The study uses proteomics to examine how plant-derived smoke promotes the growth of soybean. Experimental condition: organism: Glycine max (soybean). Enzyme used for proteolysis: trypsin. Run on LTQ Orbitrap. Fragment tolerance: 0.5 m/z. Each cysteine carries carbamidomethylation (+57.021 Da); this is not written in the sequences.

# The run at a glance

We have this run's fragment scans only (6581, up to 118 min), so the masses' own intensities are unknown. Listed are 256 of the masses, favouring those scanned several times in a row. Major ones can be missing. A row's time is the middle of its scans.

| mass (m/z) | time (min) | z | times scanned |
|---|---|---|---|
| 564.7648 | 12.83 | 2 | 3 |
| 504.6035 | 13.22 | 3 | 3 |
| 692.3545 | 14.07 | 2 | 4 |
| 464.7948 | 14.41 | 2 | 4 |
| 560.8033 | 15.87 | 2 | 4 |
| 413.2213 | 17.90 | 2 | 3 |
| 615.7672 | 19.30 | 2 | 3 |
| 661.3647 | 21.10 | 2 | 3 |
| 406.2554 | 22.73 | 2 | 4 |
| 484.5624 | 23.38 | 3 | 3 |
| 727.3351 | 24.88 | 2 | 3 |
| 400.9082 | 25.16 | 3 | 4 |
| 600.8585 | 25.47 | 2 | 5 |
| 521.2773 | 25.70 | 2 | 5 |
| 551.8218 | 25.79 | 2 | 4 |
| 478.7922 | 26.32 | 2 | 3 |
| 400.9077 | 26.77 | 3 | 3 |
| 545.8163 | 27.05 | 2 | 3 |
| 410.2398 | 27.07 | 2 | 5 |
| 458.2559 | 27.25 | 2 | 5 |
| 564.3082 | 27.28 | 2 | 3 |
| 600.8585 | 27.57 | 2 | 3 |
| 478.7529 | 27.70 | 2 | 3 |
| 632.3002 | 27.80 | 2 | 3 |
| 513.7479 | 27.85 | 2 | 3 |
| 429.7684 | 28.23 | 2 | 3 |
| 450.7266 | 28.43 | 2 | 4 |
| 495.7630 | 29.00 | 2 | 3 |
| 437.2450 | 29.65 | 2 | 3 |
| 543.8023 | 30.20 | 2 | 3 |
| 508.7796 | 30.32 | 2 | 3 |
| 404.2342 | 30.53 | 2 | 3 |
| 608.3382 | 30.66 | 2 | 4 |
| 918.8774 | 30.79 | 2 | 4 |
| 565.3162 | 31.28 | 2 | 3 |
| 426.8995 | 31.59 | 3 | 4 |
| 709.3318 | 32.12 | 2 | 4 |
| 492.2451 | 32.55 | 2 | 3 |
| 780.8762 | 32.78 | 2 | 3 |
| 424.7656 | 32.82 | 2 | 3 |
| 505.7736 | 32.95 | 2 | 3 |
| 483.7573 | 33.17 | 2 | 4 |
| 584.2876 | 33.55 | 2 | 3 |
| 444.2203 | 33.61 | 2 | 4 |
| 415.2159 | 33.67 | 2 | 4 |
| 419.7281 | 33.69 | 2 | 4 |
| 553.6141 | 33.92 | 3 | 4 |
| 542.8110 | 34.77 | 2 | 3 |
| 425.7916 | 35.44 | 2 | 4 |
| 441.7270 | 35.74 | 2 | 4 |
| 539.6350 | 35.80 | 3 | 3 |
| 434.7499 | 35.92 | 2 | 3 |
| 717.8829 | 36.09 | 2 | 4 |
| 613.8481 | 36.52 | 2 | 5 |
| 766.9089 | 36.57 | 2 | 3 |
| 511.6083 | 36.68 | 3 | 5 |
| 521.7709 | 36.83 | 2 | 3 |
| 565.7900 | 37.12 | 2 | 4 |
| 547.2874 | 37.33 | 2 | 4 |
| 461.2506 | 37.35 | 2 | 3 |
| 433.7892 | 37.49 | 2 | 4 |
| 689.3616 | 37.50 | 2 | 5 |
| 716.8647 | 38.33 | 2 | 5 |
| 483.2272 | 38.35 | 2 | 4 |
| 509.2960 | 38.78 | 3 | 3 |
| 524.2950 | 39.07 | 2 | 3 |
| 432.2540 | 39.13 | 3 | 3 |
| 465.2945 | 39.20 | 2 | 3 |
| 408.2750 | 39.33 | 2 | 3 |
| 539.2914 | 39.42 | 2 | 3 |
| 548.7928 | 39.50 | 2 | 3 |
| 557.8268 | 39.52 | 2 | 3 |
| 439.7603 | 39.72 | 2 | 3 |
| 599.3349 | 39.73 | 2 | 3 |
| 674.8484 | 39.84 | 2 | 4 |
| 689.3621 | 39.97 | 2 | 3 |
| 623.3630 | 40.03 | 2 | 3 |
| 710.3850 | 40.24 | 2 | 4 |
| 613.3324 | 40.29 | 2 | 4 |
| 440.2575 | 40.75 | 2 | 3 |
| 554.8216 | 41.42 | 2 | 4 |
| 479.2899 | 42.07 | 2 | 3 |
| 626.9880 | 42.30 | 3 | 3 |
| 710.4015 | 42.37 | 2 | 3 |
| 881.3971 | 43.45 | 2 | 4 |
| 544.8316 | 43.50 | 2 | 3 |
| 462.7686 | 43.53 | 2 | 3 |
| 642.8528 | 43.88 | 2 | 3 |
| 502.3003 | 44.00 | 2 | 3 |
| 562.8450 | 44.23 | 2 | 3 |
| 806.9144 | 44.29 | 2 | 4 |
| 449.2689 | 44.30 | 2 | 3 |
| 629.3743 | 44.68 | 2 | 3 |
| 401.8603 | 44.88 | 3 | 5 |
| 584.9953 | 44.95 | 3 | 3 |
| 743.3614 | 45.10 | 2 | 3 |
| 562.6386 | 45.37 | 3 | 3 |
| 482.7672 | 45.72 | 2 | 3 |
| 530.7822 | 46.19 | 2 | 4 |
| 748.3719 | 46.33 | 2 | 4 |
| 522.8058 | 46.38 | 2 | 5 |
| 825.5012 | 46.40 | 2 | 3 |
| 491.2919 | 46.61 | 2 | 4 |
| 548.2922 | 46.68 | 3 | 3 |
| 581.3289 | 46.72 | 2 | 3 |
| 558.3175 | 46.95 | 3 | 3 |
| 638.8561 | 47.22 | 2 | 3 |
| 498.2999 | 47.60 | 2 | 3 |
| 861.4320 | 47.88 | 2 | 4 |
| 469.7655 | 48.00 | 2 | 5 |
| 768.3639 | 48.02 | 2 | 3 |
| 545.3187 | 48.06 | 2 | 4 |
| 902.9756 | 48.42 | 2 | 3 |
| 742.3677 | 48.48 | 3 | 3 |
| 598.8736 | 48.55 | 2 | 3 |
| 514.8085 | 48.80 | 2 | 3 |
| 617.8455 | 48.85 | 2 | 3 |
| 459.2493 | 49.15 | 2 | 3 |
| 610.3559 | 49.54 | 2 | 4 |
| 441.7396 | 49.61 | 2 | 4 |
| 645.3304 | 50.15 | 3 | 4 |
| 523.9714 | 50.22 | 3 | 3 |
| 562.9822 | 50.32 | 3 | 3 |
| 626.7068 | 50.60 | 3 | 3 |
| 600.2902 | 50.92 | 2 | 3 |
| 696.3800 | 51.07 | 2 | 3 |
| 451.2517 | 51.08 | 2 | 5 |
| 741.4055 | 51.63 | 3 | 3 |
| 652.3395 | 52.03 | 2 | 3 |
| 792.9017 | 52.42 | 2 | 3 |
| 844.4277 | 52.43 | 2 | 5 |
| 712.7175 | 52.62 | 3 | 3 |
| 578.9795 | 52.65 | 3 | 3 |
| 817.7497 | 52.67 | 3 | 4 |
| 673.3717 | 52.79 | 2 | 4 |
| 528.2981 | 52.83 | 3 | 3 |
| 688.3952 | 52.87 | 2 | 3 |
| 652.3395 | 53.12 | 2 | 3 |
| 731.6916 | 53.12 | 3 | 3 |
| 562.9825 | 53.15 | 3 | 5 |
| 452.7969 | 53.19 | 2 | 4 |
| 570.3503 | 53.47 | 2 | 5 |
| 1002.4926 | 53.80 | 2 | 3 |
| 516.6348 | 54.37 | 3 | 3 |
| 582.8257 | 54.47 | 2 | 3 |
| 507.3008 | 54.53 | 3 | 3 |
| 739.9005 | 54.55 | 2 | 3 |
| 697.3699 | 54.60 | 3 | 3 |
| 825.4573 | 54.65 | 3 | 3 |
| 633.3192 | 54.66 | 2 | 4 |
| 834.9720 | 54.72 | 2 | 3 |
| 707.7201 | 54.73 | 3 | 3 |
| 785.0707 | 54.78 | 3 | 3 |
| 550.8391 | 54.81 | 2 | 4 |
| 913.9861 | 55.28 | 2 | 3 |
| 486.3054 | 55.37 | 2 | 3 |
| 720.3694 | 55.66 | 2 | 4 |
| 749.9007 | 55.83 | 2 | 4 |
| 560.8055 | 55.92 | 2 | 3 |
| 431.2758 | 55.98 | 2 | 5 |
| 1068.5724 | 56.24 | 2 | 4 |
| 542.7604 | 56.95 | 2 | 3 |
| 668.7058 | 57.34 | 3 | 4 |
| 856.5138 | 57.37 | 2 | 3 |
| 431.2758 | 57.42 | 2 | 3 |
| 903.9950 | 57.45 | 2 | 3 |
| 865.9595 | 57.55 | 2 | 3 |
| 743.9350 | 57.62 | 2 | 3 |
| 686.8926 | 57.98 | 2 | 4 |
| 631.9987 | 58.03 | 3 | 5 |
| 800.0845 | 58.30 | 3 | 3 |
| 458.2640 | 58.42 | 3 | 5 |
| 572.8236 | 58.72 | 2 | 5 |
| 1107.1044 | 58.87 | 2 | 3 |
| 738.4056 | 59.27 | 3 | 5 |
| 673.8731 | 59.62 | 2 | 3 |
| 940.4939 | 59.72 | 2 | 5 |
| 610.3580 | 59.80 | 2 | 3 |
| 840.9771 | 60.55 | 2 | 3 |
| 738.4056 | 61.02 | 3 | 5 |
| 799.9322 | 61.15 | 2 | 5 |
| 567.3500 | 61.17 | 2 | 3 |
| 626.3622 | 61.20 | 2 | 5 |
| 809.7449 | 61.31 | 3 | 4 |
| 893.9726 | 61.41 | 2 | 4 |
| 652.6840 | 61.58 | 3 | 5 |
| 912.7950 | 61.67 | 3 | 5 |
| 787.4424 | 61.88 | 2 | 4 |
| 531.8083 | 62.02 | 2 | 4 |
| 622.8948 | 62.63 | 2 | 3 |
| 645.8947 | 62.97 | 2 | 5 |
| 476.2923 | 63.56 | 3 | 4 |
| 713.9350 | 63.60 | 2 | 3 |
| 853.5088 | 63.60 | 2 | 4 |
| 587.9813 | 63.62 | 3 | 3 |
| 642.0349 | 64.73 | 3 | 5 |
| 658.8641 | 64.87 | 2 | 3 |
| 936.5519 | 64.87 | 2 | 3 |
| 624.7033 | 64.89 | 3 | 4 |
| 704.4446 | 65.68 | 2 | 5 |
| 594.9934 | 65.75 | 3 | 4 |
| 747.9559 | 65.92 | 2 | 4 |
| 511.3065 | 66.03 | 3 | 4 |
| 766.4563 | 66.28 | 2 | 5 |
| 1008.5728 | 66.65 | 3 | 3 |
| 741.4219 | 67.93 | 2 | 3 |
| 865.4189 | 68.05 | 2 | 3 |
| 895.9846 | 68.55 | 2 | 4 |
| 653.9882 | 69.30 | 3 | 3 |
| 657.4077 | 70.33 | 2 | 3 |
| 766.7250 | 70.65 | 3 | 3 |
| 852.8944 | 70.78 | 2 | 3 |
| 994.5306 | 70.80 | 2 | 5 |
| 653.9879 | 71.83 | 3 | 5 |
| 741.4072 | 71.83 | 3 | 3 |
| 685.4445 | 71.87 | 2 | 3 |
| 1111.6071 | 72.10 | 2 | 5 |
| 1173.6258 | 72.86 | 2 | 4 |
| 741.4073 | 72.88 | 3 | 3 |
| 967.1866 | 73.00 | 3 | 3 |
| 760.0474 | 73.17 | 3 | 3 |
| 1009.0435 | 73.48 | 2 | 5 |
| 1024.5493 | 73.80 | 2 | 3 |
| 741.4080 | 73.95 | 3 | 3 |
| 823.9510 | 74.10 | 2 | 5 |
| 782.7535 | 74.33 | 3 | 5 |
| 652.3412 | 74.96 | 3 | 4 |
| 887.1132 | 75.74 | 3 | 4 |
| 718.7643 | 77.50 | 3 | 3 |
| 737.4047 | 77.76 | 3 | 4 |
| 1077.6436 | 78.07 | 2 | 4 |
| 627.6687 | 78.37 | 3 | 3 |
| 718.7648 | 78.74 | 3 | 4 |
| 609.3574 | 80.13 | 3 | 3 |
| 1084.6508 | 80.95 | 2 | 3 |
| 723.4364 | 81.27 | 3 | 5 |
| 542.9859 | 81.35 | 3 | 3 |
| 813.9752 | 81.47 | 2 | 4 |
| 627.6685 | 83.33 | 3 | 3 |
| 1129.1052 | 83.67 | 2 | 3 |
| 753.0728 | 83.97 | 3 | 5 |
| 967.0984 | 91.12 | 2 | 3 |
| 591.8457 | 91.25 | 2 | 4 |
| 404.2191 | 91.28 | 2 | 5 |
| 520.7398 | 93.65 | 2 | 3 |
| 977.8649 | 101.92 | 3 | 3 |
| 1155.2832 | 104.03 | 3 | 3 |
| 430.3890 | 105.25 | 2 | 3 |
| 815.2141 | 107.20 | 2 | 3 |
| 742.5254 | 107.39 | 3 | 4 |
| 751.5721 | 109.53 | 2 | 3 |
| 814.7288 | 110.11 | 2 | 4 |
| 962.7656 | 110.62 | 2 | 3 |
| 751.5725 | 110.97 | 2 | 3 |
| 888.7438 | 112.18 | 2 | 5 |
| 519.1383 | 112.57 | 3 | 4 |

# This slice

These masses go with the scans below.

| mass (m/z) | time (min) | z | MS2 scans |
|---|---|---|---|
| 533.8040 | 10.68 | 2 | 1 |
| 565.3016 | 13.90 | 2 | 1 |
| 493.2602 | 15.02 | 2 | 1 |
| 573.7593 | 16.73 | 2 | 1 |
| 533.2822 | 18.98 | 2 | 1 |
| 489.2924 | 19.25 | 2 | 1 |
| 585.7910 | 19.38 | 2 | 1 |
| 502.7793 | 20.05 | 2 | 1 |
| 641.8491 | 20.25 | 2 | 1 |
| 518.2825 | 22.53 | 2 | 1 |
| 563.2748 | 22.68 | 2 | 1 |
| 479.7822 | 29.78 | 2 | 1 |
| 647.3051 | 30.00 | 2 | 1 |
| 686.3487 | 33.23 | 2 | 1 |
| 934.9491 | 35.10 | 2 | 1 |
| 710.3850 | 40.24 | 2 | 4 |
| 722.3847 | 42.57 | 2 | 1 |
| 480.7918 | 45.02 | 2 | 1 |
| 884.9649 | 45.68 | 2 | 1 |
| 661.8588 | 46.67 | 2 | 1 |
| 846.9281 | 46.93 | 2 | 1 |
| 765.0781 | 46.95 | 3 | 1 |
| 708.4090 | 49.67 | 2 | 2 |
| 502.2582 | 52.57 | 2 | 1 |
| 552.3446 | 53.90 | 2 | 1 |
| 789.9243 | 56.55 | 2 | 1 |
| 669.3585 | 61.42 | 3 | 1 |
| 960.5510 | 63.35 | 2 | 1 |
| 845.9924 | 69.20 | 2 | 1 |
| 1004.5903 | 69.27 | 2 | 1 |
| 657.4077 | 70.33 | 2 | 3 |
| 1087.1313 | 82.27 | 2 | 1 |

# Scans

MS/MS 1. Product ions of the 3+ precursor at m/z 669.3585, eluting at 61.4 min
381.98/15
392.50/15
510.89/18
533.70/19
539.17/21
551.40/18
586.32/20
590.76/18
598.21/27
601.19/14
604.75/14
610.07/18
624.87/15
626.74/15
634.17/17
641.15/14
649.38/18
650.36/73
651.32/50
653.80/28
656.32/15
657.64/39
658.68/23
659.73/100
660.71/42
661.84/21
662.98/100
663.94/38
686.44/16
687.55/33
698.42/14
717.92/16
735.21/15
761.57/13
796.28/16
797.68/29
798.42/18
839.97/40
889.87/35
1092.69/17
Candidates, best first: unidentified

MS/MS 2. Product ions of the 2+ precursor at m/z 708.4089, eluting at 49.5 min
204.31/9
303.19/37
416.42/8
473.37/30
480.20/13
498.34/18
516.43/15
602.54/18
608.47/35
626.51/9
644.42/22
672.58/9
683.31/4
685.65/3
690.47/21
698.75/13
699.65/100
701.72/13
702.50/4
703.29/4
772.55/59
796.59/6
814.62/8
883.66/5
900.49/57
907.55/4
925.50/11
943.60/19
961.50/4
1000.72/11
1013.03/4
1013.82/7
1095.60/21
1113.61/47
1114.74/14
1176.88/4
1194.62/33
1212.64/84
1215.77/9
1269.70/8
Candidates, best first:
1. SLTTLQGLEGIVGK	0.99
Ion assignments:
y2 204.31
y3 303.19
y4 416.42
y5 473.37
y6 602.54
y8 772.55
y9 900.49
y10 1013.82
y12 1215.77
y12^2+ 608.47
b5 516.43
b6 644.42
b8 814.62
b9 943.60
b10 1000.72
b11 1113.61
b12 1212.64
b13 1269.70
y9-NH3 883.66
b5-H2O 498.34
b6-H2O 626.51
b7-H2O 683.31
b8-H2O 796.59
b9-H2O 925.50
b11-H2O 1095.60
b12-H2O 1194.62
precursor-H2O^2+ 699.65

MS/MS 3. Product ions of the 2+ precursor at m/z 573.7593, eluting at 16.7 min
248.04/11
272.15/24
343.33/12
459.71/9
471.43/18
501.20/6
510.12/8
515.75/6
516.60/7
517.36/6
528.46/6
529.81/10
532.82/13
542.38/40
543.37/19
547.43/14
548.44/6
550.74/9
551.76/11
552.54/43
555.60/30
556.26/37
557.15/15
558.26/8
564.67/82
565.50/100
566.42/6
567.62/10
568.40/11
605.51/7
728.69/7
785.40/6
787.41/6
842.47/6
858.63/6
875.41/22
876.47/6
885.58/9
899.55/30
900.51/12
Candidates, best first:
1. SCGGGWAQAPR	0.99
Ion assignments:
y2 272.15
y3 343.33
y4 471.43
y5 542.38
y7 785.40
y8 842.47
y9 899.55
b2 248.04
b6 605.51
b9 875.41
b8-NH3 787.41
precursor-H2O^2+ 564.67
y5 isotope 543.37
b9 isotope 876.47
y9 isotope 900.51

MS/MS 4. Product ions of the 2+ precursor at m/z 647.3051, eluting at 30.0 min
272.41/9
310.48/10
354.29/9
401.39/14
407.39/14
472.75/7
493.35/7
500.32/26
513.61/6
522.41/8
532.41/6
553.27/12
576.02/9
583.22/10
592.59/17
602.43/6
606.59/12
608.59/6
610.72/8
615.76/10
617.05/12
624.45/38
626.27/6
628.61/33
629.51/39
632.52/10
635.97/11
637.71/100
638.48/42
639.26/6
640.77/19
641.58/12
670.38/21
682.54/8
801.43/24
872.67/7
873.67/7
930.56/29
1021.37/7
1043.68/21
Candidates, best first:
1. YSIEMSSSVYK	0.99
Ion assignments:
y2 310.48
y5 583.22
y6 670.38
y7 801.43
y7^2+ 401.39
y8 930.56
y9 1043.68
y9^2+ 522.41
b4 493.35
b5 624.45
y9-H2O^2+ 513.61

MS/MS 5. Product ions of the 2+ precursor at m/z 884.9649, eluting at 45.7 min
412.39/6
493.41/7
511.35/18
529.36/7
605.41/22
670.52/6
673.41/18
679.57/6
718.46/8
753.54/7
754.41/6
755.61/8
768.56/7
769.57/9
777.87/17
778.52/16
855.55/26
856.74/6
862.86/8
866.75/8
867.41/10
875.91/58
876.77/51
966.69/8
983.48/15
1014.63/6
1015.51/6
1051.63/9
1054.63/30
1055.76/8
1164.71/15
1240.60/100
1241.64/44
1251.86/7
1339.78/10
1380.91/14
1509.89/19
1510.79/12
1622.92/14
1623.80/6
Candidates, best first:
1. TLNTVWAQHLSEELK	0.99
Ion assignments:
y5 605.41
y6 718.46
y7 855.55
y8 983.48
y9 1054.63
y10 1240.60
y11 1339.78
y11^2+ 670.52
y13^2+ 777.87
b5 529.36
b9 1051.63
b10 1164.71
b11 1251.86
b12 1380.91
b13 1509.89
b13^2+ 755.61
b14 1622.92
y8-NH3 966.69
b4-H2O 412.39
b5-H2O 511.35
b7-H2O 768.56
precursor-H2O^2+ 875.91
y7 isotope 856.74
y9 isotope 1055.76
y10 isotope 1241.64
b13 isotope 1510.79
b14 isotope 1623.80

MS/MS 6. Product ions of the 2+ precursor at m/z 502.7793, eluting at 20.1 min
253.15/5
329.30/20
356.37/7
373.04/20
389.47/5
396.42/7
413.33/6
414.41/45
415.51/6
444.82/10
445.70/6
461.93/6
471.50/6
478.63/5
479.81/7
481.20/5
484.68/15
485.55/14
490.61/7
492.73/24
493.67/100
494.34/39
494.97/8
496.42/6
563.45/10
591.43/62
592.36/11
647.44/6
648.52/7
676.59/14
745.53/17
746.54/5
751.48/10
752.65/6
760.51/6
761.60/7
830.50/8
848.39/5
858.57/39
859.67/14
Candidates, best first:
1. RGDYVPGLK	0.85
Ion assignments:
y4 414.41
y6 676.59
b3 329.30
b5 591.43
b7 745.53
b8 858.57
y5-NH3 496.42
a5 563.45
y8-H2O or a8 830.50
precursor-H2O^2+ 493.67
y4 isotope 415.51
b5 isotope 592.36
b7 isotope 746.54
b8 isotope 859.67

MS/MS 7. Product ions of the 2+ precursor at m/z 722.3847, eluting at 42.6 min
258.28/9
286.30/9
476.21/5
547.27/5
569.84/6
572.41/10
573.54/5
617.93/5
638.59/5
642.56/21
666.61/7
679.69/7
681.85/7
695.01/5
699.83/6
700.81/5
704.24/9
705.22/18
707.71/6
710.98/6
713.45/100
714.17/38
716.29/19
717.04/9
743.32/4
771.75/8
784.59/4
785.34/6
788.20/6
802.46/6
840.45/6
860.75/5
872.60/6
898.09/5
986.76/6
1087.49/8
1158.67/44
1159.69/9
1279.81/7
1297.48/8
Candidates, best first:
1. WVATNTEPWLVK	0.99
Ion assignments:
y5 642.56
y7 872.60
y8 986.76
y9 1087.49
y10 1158.67
b2 286.30
b5 572.41
b7 802.46
b7-H2O 784.59
b7-NH3 785.34
b11-H2O 1279.81
a2 258.28
precursor-H2O^2+ 713.45
b5 isotope 573.54
y10 isotope 1159.69

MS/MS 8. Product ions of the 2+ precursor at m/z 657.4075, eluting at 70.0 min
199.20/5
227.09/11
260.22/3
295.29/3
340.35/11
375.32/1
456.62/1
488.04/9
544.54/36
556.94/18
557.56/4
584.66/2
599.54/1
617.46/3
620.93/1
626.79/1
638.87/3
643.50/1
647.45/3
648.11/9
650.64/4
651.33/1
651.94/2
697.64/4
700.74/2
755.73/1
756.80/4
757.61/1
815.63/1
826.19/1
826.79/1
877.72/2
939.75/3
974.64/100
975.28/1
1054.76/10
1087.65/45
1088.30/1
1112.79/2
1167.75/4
Candidates, best first:
1. LILPFLELDIK	0.99
Ion assignments:
y2 260.22
y3 375.32
y5 617.46
y7 877.72
y8 974.64
y8^2+ 488.04
y9 1087.65
y9^2+ 544.54
b2 227.09
b3 340.35
b5 584.66
b6 697.64
b8 939.75
b9 1054.76
b10 1167.75
a2 199.20
precursor-H2O^2+ 648.11

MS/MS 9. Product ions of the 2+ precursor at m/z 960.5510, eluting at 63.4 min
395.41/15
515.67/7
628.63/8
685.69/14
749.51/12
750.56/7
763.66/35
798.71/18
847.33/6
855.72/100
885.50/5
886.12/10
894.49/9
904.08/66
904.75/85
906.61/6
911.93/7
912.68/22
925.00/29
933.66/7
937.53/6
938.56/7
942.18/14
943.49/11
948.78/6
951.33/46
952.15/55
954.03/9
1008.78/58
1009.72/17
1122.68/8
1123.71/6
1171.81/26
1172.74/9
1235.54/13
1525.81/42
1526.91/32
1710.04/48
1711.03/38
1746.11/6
Candidates, best first:
1. LPPSPQEYPILGLNLLR	0.95
Ion assignments:
y4 515.67
y5 628.63
y6 685.69
y7 798.71
y8 911.93
y9 1008.78
y10 1171.81
y13 1525.81
y13^2+ 763.66
y15 1710.04
y15^2+ 855.72
y16^2+ 904.08
b4 395.41
b7 749.51
b8 912.68
b10 1122.68
b11 1235.54
b16 1746.11
b8-H2O 894.49
precursor-H2O^2+ 951.33
b7 isotope 750.56
b10 isotope 1123.71
y10 isotope 1172.74
y13 isotope 1526.91
y15 isotope 1711.03

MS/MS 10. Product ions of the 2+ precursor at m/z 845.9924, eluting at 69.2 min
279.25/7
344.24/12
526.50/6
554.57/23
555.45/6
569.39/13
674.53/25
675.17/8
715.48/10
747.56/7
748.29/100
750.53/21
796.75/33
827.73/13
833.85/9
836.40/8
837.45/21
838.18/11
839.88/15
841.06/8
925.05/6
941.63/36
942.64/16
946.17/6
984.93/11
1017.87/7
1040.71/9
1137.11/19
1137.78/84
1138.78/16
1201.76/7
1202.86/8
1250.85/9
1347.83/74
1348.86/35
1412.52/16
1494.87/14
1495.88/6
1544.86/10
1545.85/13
Candidates, best first:
1. VPFPLPVPEILNLDK	0.99
Ion assignments:
y6 715.48
y8 941.63
y9 1040.71
y10 1137.78
y10^2+ 569.39
y11 1250.85
y12 1347.83
y12^2+ 674.53
y13 1494.87
y13^2+ 748.29
y14^2+ 796.75
b3 344.24
b5 554.57
b7 750.53
b11 1202.86
b14 1544.86
a5 526.50
b5 isotope 555.45
y8 isotope 942.64
y10 isotope 1138.78
y12 isotope 1348.86
y13 isotope 1495.88

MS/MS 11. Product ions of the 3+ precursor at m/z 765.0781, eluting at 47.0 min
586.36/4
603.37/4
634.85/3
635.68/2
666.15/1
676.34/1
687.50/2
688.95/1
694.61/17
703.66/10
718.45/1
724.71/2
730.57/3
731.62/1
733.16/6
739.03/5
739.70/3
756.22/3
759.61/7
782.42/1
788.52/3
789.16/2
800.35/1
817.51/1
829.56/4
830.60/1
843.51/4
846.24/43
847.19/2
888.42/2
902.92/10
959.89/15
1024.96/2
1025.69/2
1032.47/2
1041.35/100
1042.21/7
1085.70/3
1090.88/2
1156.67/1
Candidates, best first:
1. LVYNIDVAHPENVVENAGIVK	0.99
Ion assignments:
y8 829.56
y12^2+ 634.85
y13^2+ 703.66
y14^2+ 739.03
y15^2+ 788.52
y16^2+ 846.24
y17^2+ 902.92
y18^2+ 959.89
y19^2+ 1041.35
b5 603.37
b8 888.42
b13^2+ 733.16
y19^3+ or y13-H2O^2+ 694.61
y8 isotope 830.60

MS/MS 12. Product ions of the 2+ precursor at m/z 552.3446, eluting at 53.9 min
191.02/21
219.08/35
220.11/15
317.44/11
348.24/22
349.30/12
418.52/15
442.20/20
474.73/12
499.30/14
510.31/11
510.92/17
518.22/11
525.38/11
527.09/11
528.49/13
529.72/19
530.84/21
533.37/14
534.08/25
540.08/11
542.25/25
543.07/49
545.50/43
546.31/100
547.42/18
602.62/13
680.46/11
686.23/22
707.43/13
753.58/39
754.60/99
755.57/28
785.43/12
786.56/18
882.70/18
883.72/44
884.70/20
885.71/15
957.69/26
Candidates, best first:
1. FAVALALSALK	0.99
Ion assignments:
y4 418.52
y6 602.62
y8 786.56
b2 219.08
b10 957.69
a2 191.02
precursor-H2O^2+ 543.07

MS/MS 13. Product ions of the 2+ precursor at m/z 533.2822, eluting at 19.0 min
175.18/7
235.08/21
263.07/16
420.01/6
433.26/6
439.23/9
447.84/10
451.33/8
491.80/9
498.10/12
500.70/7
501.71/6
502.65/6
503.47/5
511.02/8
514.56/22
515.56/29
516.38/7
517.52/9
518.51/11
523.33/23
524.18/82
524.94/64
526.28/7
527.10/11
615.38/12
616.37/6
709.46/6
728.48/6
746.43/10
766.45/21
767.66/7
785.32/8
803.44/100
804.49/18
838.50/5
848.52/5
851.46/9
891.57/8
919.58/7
Candidates, best first:
1. VYGGSIENVK	0.90
Ion assignments:
y7 746.43
y8 803.44
b2 263.07
b9 919.58
y7-H2O 728.48
a2 235.08
a9 891.57
precursor-H2O^2+ 524.18
y8 isotope 804.49

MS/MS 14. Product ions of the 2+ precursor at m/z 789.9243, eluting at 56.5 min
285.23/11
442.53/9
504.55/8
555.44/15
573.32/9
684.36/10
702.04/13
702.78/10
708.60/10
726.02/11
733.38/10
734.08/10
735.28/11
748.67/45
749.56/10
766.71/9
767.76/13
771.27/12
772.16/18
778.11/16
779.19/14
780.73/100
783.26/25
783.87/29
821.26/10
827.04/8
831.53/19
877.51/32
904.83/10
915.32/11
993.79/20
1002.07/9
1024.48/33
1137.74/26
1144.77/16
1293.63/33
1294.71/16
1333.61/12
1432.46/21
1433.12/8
Candidates, best first:
1. ALTGVIFEPFEEVK	0.99
Ion assignments:
y6 748.67
y7 877.51
y8 1024.48
y9 1137.74
y11 1293.63
b5 442.53
b6 555.44
b8 831.53
b12 1333.61
b7-H2O 684.36
precursor-H2O^2+ 780.73
y6 isotope 749.56
y11 isotope 1294.71

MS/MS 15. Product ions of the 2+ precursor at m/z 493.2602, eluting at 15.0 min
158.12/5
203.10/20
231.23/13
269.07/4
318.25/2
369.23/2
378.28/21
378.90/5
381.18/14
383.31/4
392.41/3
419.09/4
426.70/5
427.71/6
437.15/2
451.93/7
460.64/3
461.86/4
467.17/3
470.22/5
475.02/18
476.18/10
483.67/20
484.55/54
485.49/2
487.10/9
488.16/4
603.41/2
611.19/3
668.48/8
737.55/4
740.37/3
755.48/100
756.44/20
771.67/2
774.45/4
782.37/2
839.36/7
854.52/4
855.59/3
Candidates, best first:
1. MVSGIDHVK	0.99
Ion assignments:
y3 383.31
y6 668.48
y7 755.48
y7^2+ 378.28
y8 854.52
b2 231.23
b3 318.25
b6 603.41
b7 740.37
b8 839.36
y7-H2O 737.55
b5-H2O 470.22
a2 203.10
precursor-H2O^2+ 484.55
y7 isotope 756.44

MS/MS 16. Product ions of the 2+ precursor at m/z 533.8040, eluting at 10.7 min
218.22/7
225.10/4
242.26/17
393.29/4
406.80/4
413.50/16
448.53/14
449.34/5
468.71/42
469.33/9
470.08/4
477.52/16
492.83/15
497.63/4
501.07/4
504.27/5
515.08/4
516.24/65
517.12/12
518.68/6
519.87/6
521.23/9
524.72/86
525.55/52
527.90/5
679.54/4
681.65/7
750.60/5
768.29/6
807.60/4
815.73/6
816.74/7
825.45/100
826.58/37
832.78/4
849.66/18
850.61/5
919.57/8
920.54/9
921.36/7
Candidates, best first:
1. IQGSHNIVAK	0.70
2. LKGSASRYGK	0.30
The fragments do not clearly separate these candidates.
Ion assignments for the leading candidate:
y2 218.22
y6 681.65
y8 825.45
y8^2+ 413.50
y9^2+ 477.52
b2 242.26
b8 849.66
b9 920.54
y8-H2O 807.60
b2-NH3 225.10
precursor-H2O^2+ 524.72
y8 isotope 826.58
b8 isotope 850.61

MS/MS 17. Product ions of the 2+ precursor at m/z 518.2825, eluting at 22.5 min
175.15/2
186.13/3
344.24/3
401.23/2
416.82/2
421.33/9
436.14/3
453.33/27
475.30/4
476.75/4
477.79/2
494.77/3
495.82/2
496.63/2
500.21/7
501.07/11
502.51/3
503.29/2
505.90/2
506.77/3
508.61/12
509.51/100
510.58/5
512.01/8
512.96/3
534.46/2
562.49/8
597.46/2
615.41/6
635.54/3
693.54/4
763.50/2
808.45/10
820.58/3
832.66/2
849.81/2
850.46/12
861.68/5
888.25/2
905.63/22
Candidates, best first:
1. GQSQTIFVR	0.99
Ion assignments:
y1 175.15
y3 421.33
y4 534.46
y5 635.54
y6 763.50
y7 850.46
b2 186.13
b4 401.23
b6 615.41
b8 861.68
y7-H2O 832.66
b6-H2O 597.46
precursor-H2O^2+ 509.51

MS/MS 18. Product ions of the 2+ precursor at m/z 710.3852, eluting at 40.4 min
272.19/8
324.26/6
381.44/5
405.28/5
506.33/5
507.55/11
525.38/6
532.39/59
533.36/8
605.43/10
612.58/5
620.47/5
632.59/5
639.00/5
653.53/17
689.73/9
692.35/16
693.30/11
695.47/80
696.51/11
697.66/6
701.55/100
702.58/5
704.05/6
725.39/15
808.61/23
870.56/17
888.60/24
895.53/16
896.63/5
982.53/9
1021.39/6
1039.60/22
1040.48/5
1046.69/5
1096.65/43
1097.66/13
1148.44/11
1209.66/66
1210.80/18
Candidates, best first:
1. PILGGSSIYPYPR	0.99
Ion assignments:
y2 272.19
y4 532.39
y5 695.47
y6 808.61
y7 895.53
y8 982.53
y9 1039.60
y10 1096.65
y11 1209.66
y11^2+ 605.43
b3 324.26
b4 381.44
b6 525.38
b7 612.58
b8 725.39
b9 888.60
b9-H2O 870.56
precursor-H2O^2+ 701.55
y4 isotope 533.36
y5 isotope 696.51
y7 isotope 896.63
y9 isotope 1040.48
y10 isotope 1097.66
y11 isotope 1210.80

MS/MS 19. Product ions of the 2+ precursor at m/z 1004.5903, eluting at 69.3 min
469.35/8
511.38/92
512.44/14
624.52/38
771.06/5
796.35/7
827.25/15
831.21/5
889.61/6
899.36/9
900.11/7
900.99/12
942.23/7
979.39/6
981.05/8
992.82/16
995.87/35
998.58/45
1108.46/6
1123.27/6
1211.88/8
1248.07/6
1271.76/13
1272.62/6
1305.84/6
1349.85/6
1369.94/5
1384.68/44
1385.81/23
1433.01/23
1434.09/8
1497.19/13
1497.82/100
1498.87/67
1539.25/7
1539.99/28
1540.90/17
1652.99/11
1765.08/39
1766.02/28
Candidates, best first:
1. LIELPLTQAEYLLPGLPK	0.90
Ion assignments:
y5 511.38
y6 624.52
y14 1539.99
y15 1652.99
y15^2+ 827.25
b4 469.35
b11 1271.76
b12 1384.68
b13 1497.82
b16 1765.08
precursor-H2O^2+ 995.87
y5 isotope 512.44
b11 isotope 1272.62
b12 isotope 1385.81
b13 isotope 1498.87
y14 isotope 1540.90
b16 isotope 1766.02

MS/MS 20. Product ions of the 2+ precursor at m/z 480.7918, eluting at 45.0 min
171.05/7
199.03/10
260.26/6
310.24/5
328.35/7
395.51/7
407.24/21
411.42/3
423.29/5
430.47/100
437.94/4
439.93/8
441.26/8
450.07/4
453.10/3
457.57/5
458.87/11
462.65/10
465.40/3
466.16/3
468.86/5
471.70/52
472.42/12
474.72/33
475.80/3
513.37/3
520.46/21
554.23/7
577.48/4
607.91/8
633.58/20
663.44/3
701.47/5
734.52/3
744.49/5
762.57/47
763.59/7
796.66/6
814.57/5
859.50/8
Candidates, best first:
1. TPELIFLK	0.99
Ion assignments:
y2 260.26
y3 407.24
y4 520.46
y5 633.58
y6 762.57
y7 859.50
y7^2+ 430.47
b2 199.03
b3 328.35
b4 441.26
b5 554.23
b6 701.47
b7 814.57
y6-H2O 744.49
b3-H2O 310.24
b4-H2O 423.29
b7-H2O 796.66
a2 171.05
precursor-H2O^2+ 471.70
y6 isotope 763.59

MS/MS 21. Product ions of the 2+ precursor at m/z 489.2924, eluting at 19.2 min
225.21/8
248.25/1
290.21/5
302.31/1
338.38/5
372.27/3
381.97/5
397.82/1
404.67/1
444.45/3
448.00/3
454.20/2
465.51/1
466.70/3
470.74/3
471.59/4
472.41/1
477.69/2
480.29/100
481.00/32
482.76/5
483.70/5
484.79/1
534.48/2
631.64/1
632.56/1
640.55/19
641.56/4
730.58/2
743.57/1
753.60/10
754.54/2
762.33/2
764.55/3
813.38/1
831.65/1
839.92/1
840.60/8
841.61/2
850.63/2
Candidates, best first:
1. HSIPVPVTK	0.99
Ion assignments:
y4 444.45
y6 640.55
y7 753.60
y8 840.60
b2 225.21
b3 338.38
b5 534.48
b7 730.58
b8 831.65
precursor-H2O^2+ 480.29
y6 isotope 641.56
y7 isotope 754.54
y8 isotope 841.61

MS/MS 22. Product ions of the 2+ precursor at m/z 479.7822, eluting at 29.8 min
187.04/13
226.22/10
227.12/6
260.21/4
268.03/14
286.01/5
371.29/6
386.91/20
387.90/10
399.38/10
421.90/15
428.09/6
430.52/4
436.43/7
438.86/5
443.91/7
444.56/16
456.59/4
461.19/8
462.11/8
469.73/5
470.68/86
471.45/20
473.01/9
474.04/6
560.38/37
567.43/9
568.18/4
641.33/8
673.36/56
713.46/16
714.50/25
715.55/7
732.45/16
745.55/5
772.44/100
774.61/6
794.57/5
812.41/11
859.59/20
Candidates, best first:
1. VSVLNDALK	0.90
Ion assignments:
y2 260.21
y5 560.38
y6 673.36
y7 772.44
y7^2+ 386.91
y8 859.59
b2 187.04
b4 399.38
b8 812.41
b3-H2O 268.03
b8-H2O 794.57
a4 371.29
precursor-H2O^2+ 470.68

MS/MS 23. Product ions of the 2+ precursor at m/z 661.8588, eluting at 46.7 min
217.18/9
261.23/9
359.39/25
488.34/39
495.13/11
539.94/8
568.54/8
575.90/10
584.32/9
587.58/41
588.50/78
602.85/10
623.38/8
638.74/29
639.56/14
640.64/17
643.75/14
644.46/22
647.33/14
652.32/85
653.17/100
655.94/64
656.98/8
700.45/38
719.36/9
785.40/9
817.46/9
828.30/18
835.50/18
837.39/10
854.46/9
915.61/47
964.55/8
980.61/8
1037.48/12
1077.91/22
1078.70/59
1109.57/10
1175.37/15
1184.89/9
Candidates, best first:
1. FPYSQLVEIAR	0.99
Ion assignments:
y3 359.39
y4 488.34
y5 587.58
y6 700.45
y8 915.61
y9 1078.70
y9^2+ 539.94
y10^2+ 588.50
b4 495.13
b5 623.38
b7 835.50
b8 964.55
b6-NH3 719.36
b7-H2O 817.46
a2 217.18
precursor-H2O^2+ 653.17

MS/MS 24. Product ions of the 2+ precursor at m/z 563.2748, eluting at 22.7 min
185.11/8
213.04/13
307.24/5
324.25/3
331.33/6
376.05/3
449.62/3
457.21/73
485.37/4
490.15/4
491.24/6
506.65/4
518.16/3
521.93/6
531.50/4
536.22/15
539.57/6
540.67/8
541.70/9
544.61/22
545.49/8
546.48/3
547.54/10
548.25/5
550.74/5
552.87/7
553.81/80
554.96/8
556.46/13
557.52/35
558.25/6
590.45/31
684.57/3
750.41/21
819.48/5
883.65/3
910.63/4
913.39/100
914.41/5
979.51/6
Candidates, best first:
1. LVYCPSVCK	0.99
Ion assignments:
y2 307.24
y5 590.45
y6 750.41
y7 913.39
y7^2+ 457.21
b2 213.04
b4 536.22
b7 819.48
b8 979.51
b4-H2O 518.16
a2 185.11
precursor-H2O^2+ 553.81
y7 isotope 914.41

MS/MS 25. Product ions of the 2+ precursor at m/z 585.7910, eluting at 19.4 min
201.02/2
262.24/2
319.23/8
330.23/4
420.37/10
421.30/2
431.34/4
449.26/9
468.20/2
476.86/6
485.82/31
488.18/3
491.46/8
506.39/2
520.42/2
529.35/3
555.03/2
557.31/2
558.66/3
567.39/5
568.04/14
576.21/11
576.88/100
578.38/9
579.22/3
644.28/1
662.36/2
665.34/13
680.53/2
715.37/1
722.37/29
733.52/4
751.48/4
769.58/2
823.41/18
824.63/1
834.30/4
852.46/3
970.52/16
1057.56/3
Candidates, best first:
1. ISFTGSSATGSR	0.99
Ion assignments:
y2 262.24
y3 319.23
y4 420.37
y5 491.46
y6 578.38
y7 665.34
y8 722.37
y9 823.41
y10 970.52
y10^2+ 485.82
y11 1057.56
y11^2+ 529.35
b4 449.26
b8 751.48
b9 852.46
y10-H2O^2+ 476.86
b3-H2O 330.23
b4-H2O 431.34
b5-H2O 488.18
b7-H2O 662.36
b8-H2O 733.52
precursor-H2O^2+ 576.88
y6 isotope 579.22

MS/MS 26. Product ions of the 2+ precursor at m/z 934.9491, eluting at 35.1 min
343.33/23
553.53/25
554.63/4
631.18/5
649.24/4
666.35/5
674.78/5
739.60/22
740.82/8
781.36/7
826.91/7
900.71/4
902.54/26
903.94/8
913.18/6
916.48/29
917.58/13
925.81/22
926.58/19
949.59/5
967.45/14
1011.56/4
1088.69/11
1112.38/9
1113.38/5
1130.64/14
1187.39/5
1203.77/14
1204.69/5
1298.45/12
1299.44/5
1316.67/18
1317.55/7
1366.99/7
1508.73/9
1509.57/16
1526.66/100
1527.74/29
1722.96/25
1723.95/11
Candidates, best first:
1. SEATNYDSVYGEPIPVK	0.99
Ion assignments:
y3 343.33
y5 553.53
y7 739.60
y8 902.54
y10 1088.69
y11 1203.77
y12 1366.99
y15^2+ 826.91
b6 666.35
b7 781.36
b9 967.45
b10 1130.64
b12 1316.67
b14 1526.66
b16 1722.96
b6-NH3 649.24
b9-H2O 949.59
b14-H2O 1508.73
y5 isotope 554.63
y11 isotope 1204.69
b12 isotope 1317.55
b14 isotope 1527.74
b16 isotope 1723.95

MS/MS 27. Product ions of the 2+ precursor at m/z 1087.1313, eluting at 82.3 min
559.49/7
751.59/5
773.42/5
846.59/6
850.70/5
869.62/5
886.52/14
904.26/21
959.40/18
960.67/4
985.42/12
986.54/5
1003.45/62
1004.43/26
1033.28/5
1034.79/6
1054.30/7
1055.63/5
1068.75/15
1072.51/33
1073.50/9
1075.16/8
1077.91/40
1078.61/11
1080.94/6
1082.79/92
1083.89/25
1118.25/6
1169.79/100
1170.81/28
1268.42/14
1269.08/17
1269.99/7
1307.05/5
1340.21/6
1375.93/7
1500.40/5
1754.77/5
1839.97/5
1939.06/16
Candidates, best first:
1. DALLSLGYAVSPVVLDLLVSK via the M+1 peak	0.90
2. DALLSLGFSVSPVVLDLLVSK via the M+1 peak	0.10
The fragments do not clearly separate these candidates.
Ion assignments for the leading candidate:
y5 559.49
y8 886.52
y10 1082.79
y11 1169.79
b9 904.26
b10 1003.45
b18 1839.97
b19 1939.06
y8-NH3 869.62
b11-H2O 1072.51
y9 or b10-H2O 985.42
b13-H2O or y12 1268.42
precursor-H2O^2+ 1077.91
precursor-NH3^2+ 1078.61
b10 isotope 1004.43
b11-H2O isotope 1073.50
y10 isotope 1083.89
y11 isotope 1170.81

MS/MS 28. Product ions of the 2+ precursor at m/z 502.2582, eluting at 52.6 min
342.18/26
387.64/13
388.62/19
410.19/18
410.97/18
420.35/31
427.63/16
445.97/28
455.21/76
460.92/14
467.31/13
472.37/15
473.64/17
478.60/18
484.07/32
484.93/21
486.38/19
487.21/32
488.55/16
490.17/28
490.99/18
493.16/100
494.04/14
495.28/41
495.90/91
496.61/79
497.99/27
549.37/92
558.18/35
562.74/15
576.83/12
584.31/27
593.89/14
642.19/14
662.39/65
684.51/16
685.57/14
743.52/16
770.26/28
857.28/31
Candidates, best first:
1. [Acetyl]-ADLLEWSK	0.99
Ion assignments:
y3 420.35
y4 549.37
y5 662.39
y7^2+ 445.97
b3 342.18
b4 455.21
b5 584.31
b6 770.26
b7 857.28
precursor-H2O^2+ 493.16

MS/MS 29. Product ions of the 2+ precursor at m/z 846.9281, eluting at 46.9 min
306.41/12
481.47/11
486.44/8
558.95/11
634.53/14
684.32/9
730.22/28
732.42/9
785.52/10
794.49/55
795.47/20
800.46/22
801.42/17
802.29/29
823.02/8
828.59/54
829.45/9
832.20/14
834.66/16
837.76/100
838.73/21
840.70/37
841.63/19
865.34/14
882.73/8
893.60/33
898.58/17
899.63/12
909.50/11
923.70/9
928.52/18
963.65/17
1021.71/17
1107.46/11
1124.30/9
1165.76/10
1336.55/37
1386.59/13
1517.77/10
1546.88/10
Candidates, best first:
1. DLEAVGSQYPFEPLK	0.99
Ion assignments:
y4 486.44
y7 893.60
y8 1021.71
y10 1165.76
b8 800.46
b9 963.65
b12 1336.55
b14 1546.88
precursor-H2O^2+ 837.76

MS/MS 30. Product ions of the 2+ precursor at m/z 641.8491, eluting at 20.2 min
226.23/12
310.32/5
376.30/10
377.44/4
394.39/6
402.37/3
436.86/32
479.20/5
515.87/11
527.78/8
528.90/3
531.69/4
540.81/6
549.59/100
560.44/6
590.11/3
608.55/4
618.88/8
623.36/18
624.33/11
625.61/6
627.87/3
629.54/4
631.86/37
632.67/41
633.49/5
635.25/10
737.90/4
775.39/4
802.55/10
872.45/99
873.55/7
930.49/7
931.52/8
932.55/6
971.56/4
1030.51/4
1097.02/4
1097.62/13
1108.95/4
Candidates, best first:
1. GKPQPPFEQVR	0.98
Ion assignments:
y3 402.37
y6 775.39
y7 872.45
y7^2+ 436.86
y9 1097.62
y9^2+ 549.59
b4-NH3 394.39
precursor-H2O^2+ 632.67
y7 isotope 873.55

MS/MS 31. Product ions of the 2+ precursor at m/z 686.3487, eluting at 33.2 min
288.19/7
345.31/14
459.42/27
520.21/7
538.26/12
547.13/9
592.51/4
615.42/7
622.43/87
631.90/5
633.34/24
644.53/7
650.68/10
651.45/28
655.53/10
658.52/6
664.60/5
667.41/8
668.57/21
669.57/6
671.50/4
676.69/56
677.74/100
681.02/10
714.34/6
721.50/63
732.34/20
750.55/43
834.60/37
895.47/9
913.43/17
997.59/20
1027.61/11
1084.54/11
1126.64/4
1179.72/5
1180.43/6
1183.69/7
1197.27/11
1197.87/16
Candidates, best first:
1. TSGEYLVYNGIR	0.99
Ion assignments:
y2 288.19
y3 345.31
y4 459.42
y5 622.43
y6 721.50
y7 834.60
y8 997.59
y9 1126.64
y10 1183.69
y10^2+ 592.51
b5 538.26
b6 651.45
b7 750.55
b8 913.43
b9 1027.61
b10 1084.54
b5-H2O 520.21
b6-H2O 633.34
b8-H2O 895.47
b11-H2O 1179.72
precursor-H2O^2+ 677.74

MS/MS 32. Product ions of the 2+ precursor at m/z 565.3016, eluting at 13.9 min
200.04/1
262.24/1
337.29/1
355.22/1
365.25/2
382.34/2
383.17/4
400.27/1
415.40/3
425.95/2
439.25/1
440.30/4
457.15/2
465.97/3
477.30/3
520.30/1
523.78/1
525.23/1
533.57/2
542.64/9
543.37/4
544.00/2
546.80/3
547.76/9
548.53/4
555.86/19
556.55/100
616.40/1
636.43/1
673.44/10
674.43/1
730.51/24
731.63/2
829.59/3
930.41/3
Candidates, best first:
1. QATVGPVNTSR	0.99
Ion assignments:
y4 477.30
y6 673.44
y7 730.51
y8 829.59
y8^2+ 415.40
y9 930.41
y9^2+ 465.97
b4-H2O 382.34
b4-NH3 383.17
b5-NH3 440.30
precursor-H2O^2+ 556.55
y6 isotope 674.43
y7 isotope 731.63

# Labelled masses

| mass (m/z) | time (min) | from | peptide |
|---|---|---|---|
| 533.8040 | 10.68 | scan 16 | IQGSHNIVAK (uncertain) |
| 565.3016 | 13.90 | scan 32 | QATVGPVNTSR |
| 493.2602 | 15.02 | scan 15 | MVSGIDHVK |
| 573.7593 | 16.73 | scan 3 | SCGGGWAQAPR |
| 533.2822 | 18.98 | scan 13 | VYGGSIENVK |
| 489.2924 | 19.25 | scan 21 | HSIPVPVTK |
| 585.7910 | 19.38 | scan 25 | ISFTGSSATGSR |
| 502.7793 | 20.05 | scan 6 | RGDYVPGLK |
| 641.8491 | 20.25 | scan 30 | GKPQPPFEQVR |
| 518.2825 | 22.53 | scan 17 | GQSQTIFVR |
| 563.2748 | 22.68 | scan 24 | LVYCPSVCK |
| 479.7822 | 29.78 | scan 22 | VSVLNDALK |
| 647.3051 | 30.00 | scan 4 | YSIEMSSSVYK |
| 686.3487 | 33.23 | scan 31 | TSGEYLVYNGIR |
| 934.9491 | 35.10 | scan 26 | SEATNYDSVYGEPIPVK |
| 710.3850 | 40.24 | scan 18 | PILGGSSIYPYPR |
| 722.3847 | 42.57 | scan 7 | WVATNTEPWLVK |
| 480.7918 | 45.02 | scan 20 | TPELIFLK |
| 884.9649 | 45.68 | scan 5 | TLNTVWAQHLSEELK |
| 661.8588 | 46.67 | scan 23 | FPYSQLVEIAR |
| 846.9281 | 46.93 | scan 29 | DLEAVGSQYPFEPLK |
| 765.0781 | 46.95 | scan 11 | LVYNIDVAHPENVVENAGIVK |
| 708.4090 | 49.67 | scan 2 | SLTTLQGLEGIVGK |
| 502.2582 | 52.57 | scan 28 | [Acetyl]-ADLLEWSK |
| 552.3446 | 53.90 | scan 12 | FAVALALSALK |
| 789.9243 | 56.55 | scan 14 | ALTGVIFEPFEEVK |
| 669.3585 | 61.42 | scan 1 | not assigned |
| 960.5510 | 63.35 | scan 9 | LPPSPQEYPILGLNLLR |
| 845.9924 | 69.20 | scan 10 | VPFPLPVPEILNLDK |
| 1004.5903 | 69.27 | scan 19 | LIELPLTQAEYLLPGLPK |
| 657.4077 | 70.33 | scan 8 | LILPFLELDIK |
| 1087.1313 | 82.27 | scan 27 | DALLSLGYAVSPVVLDLLVSK via the M+1 peak |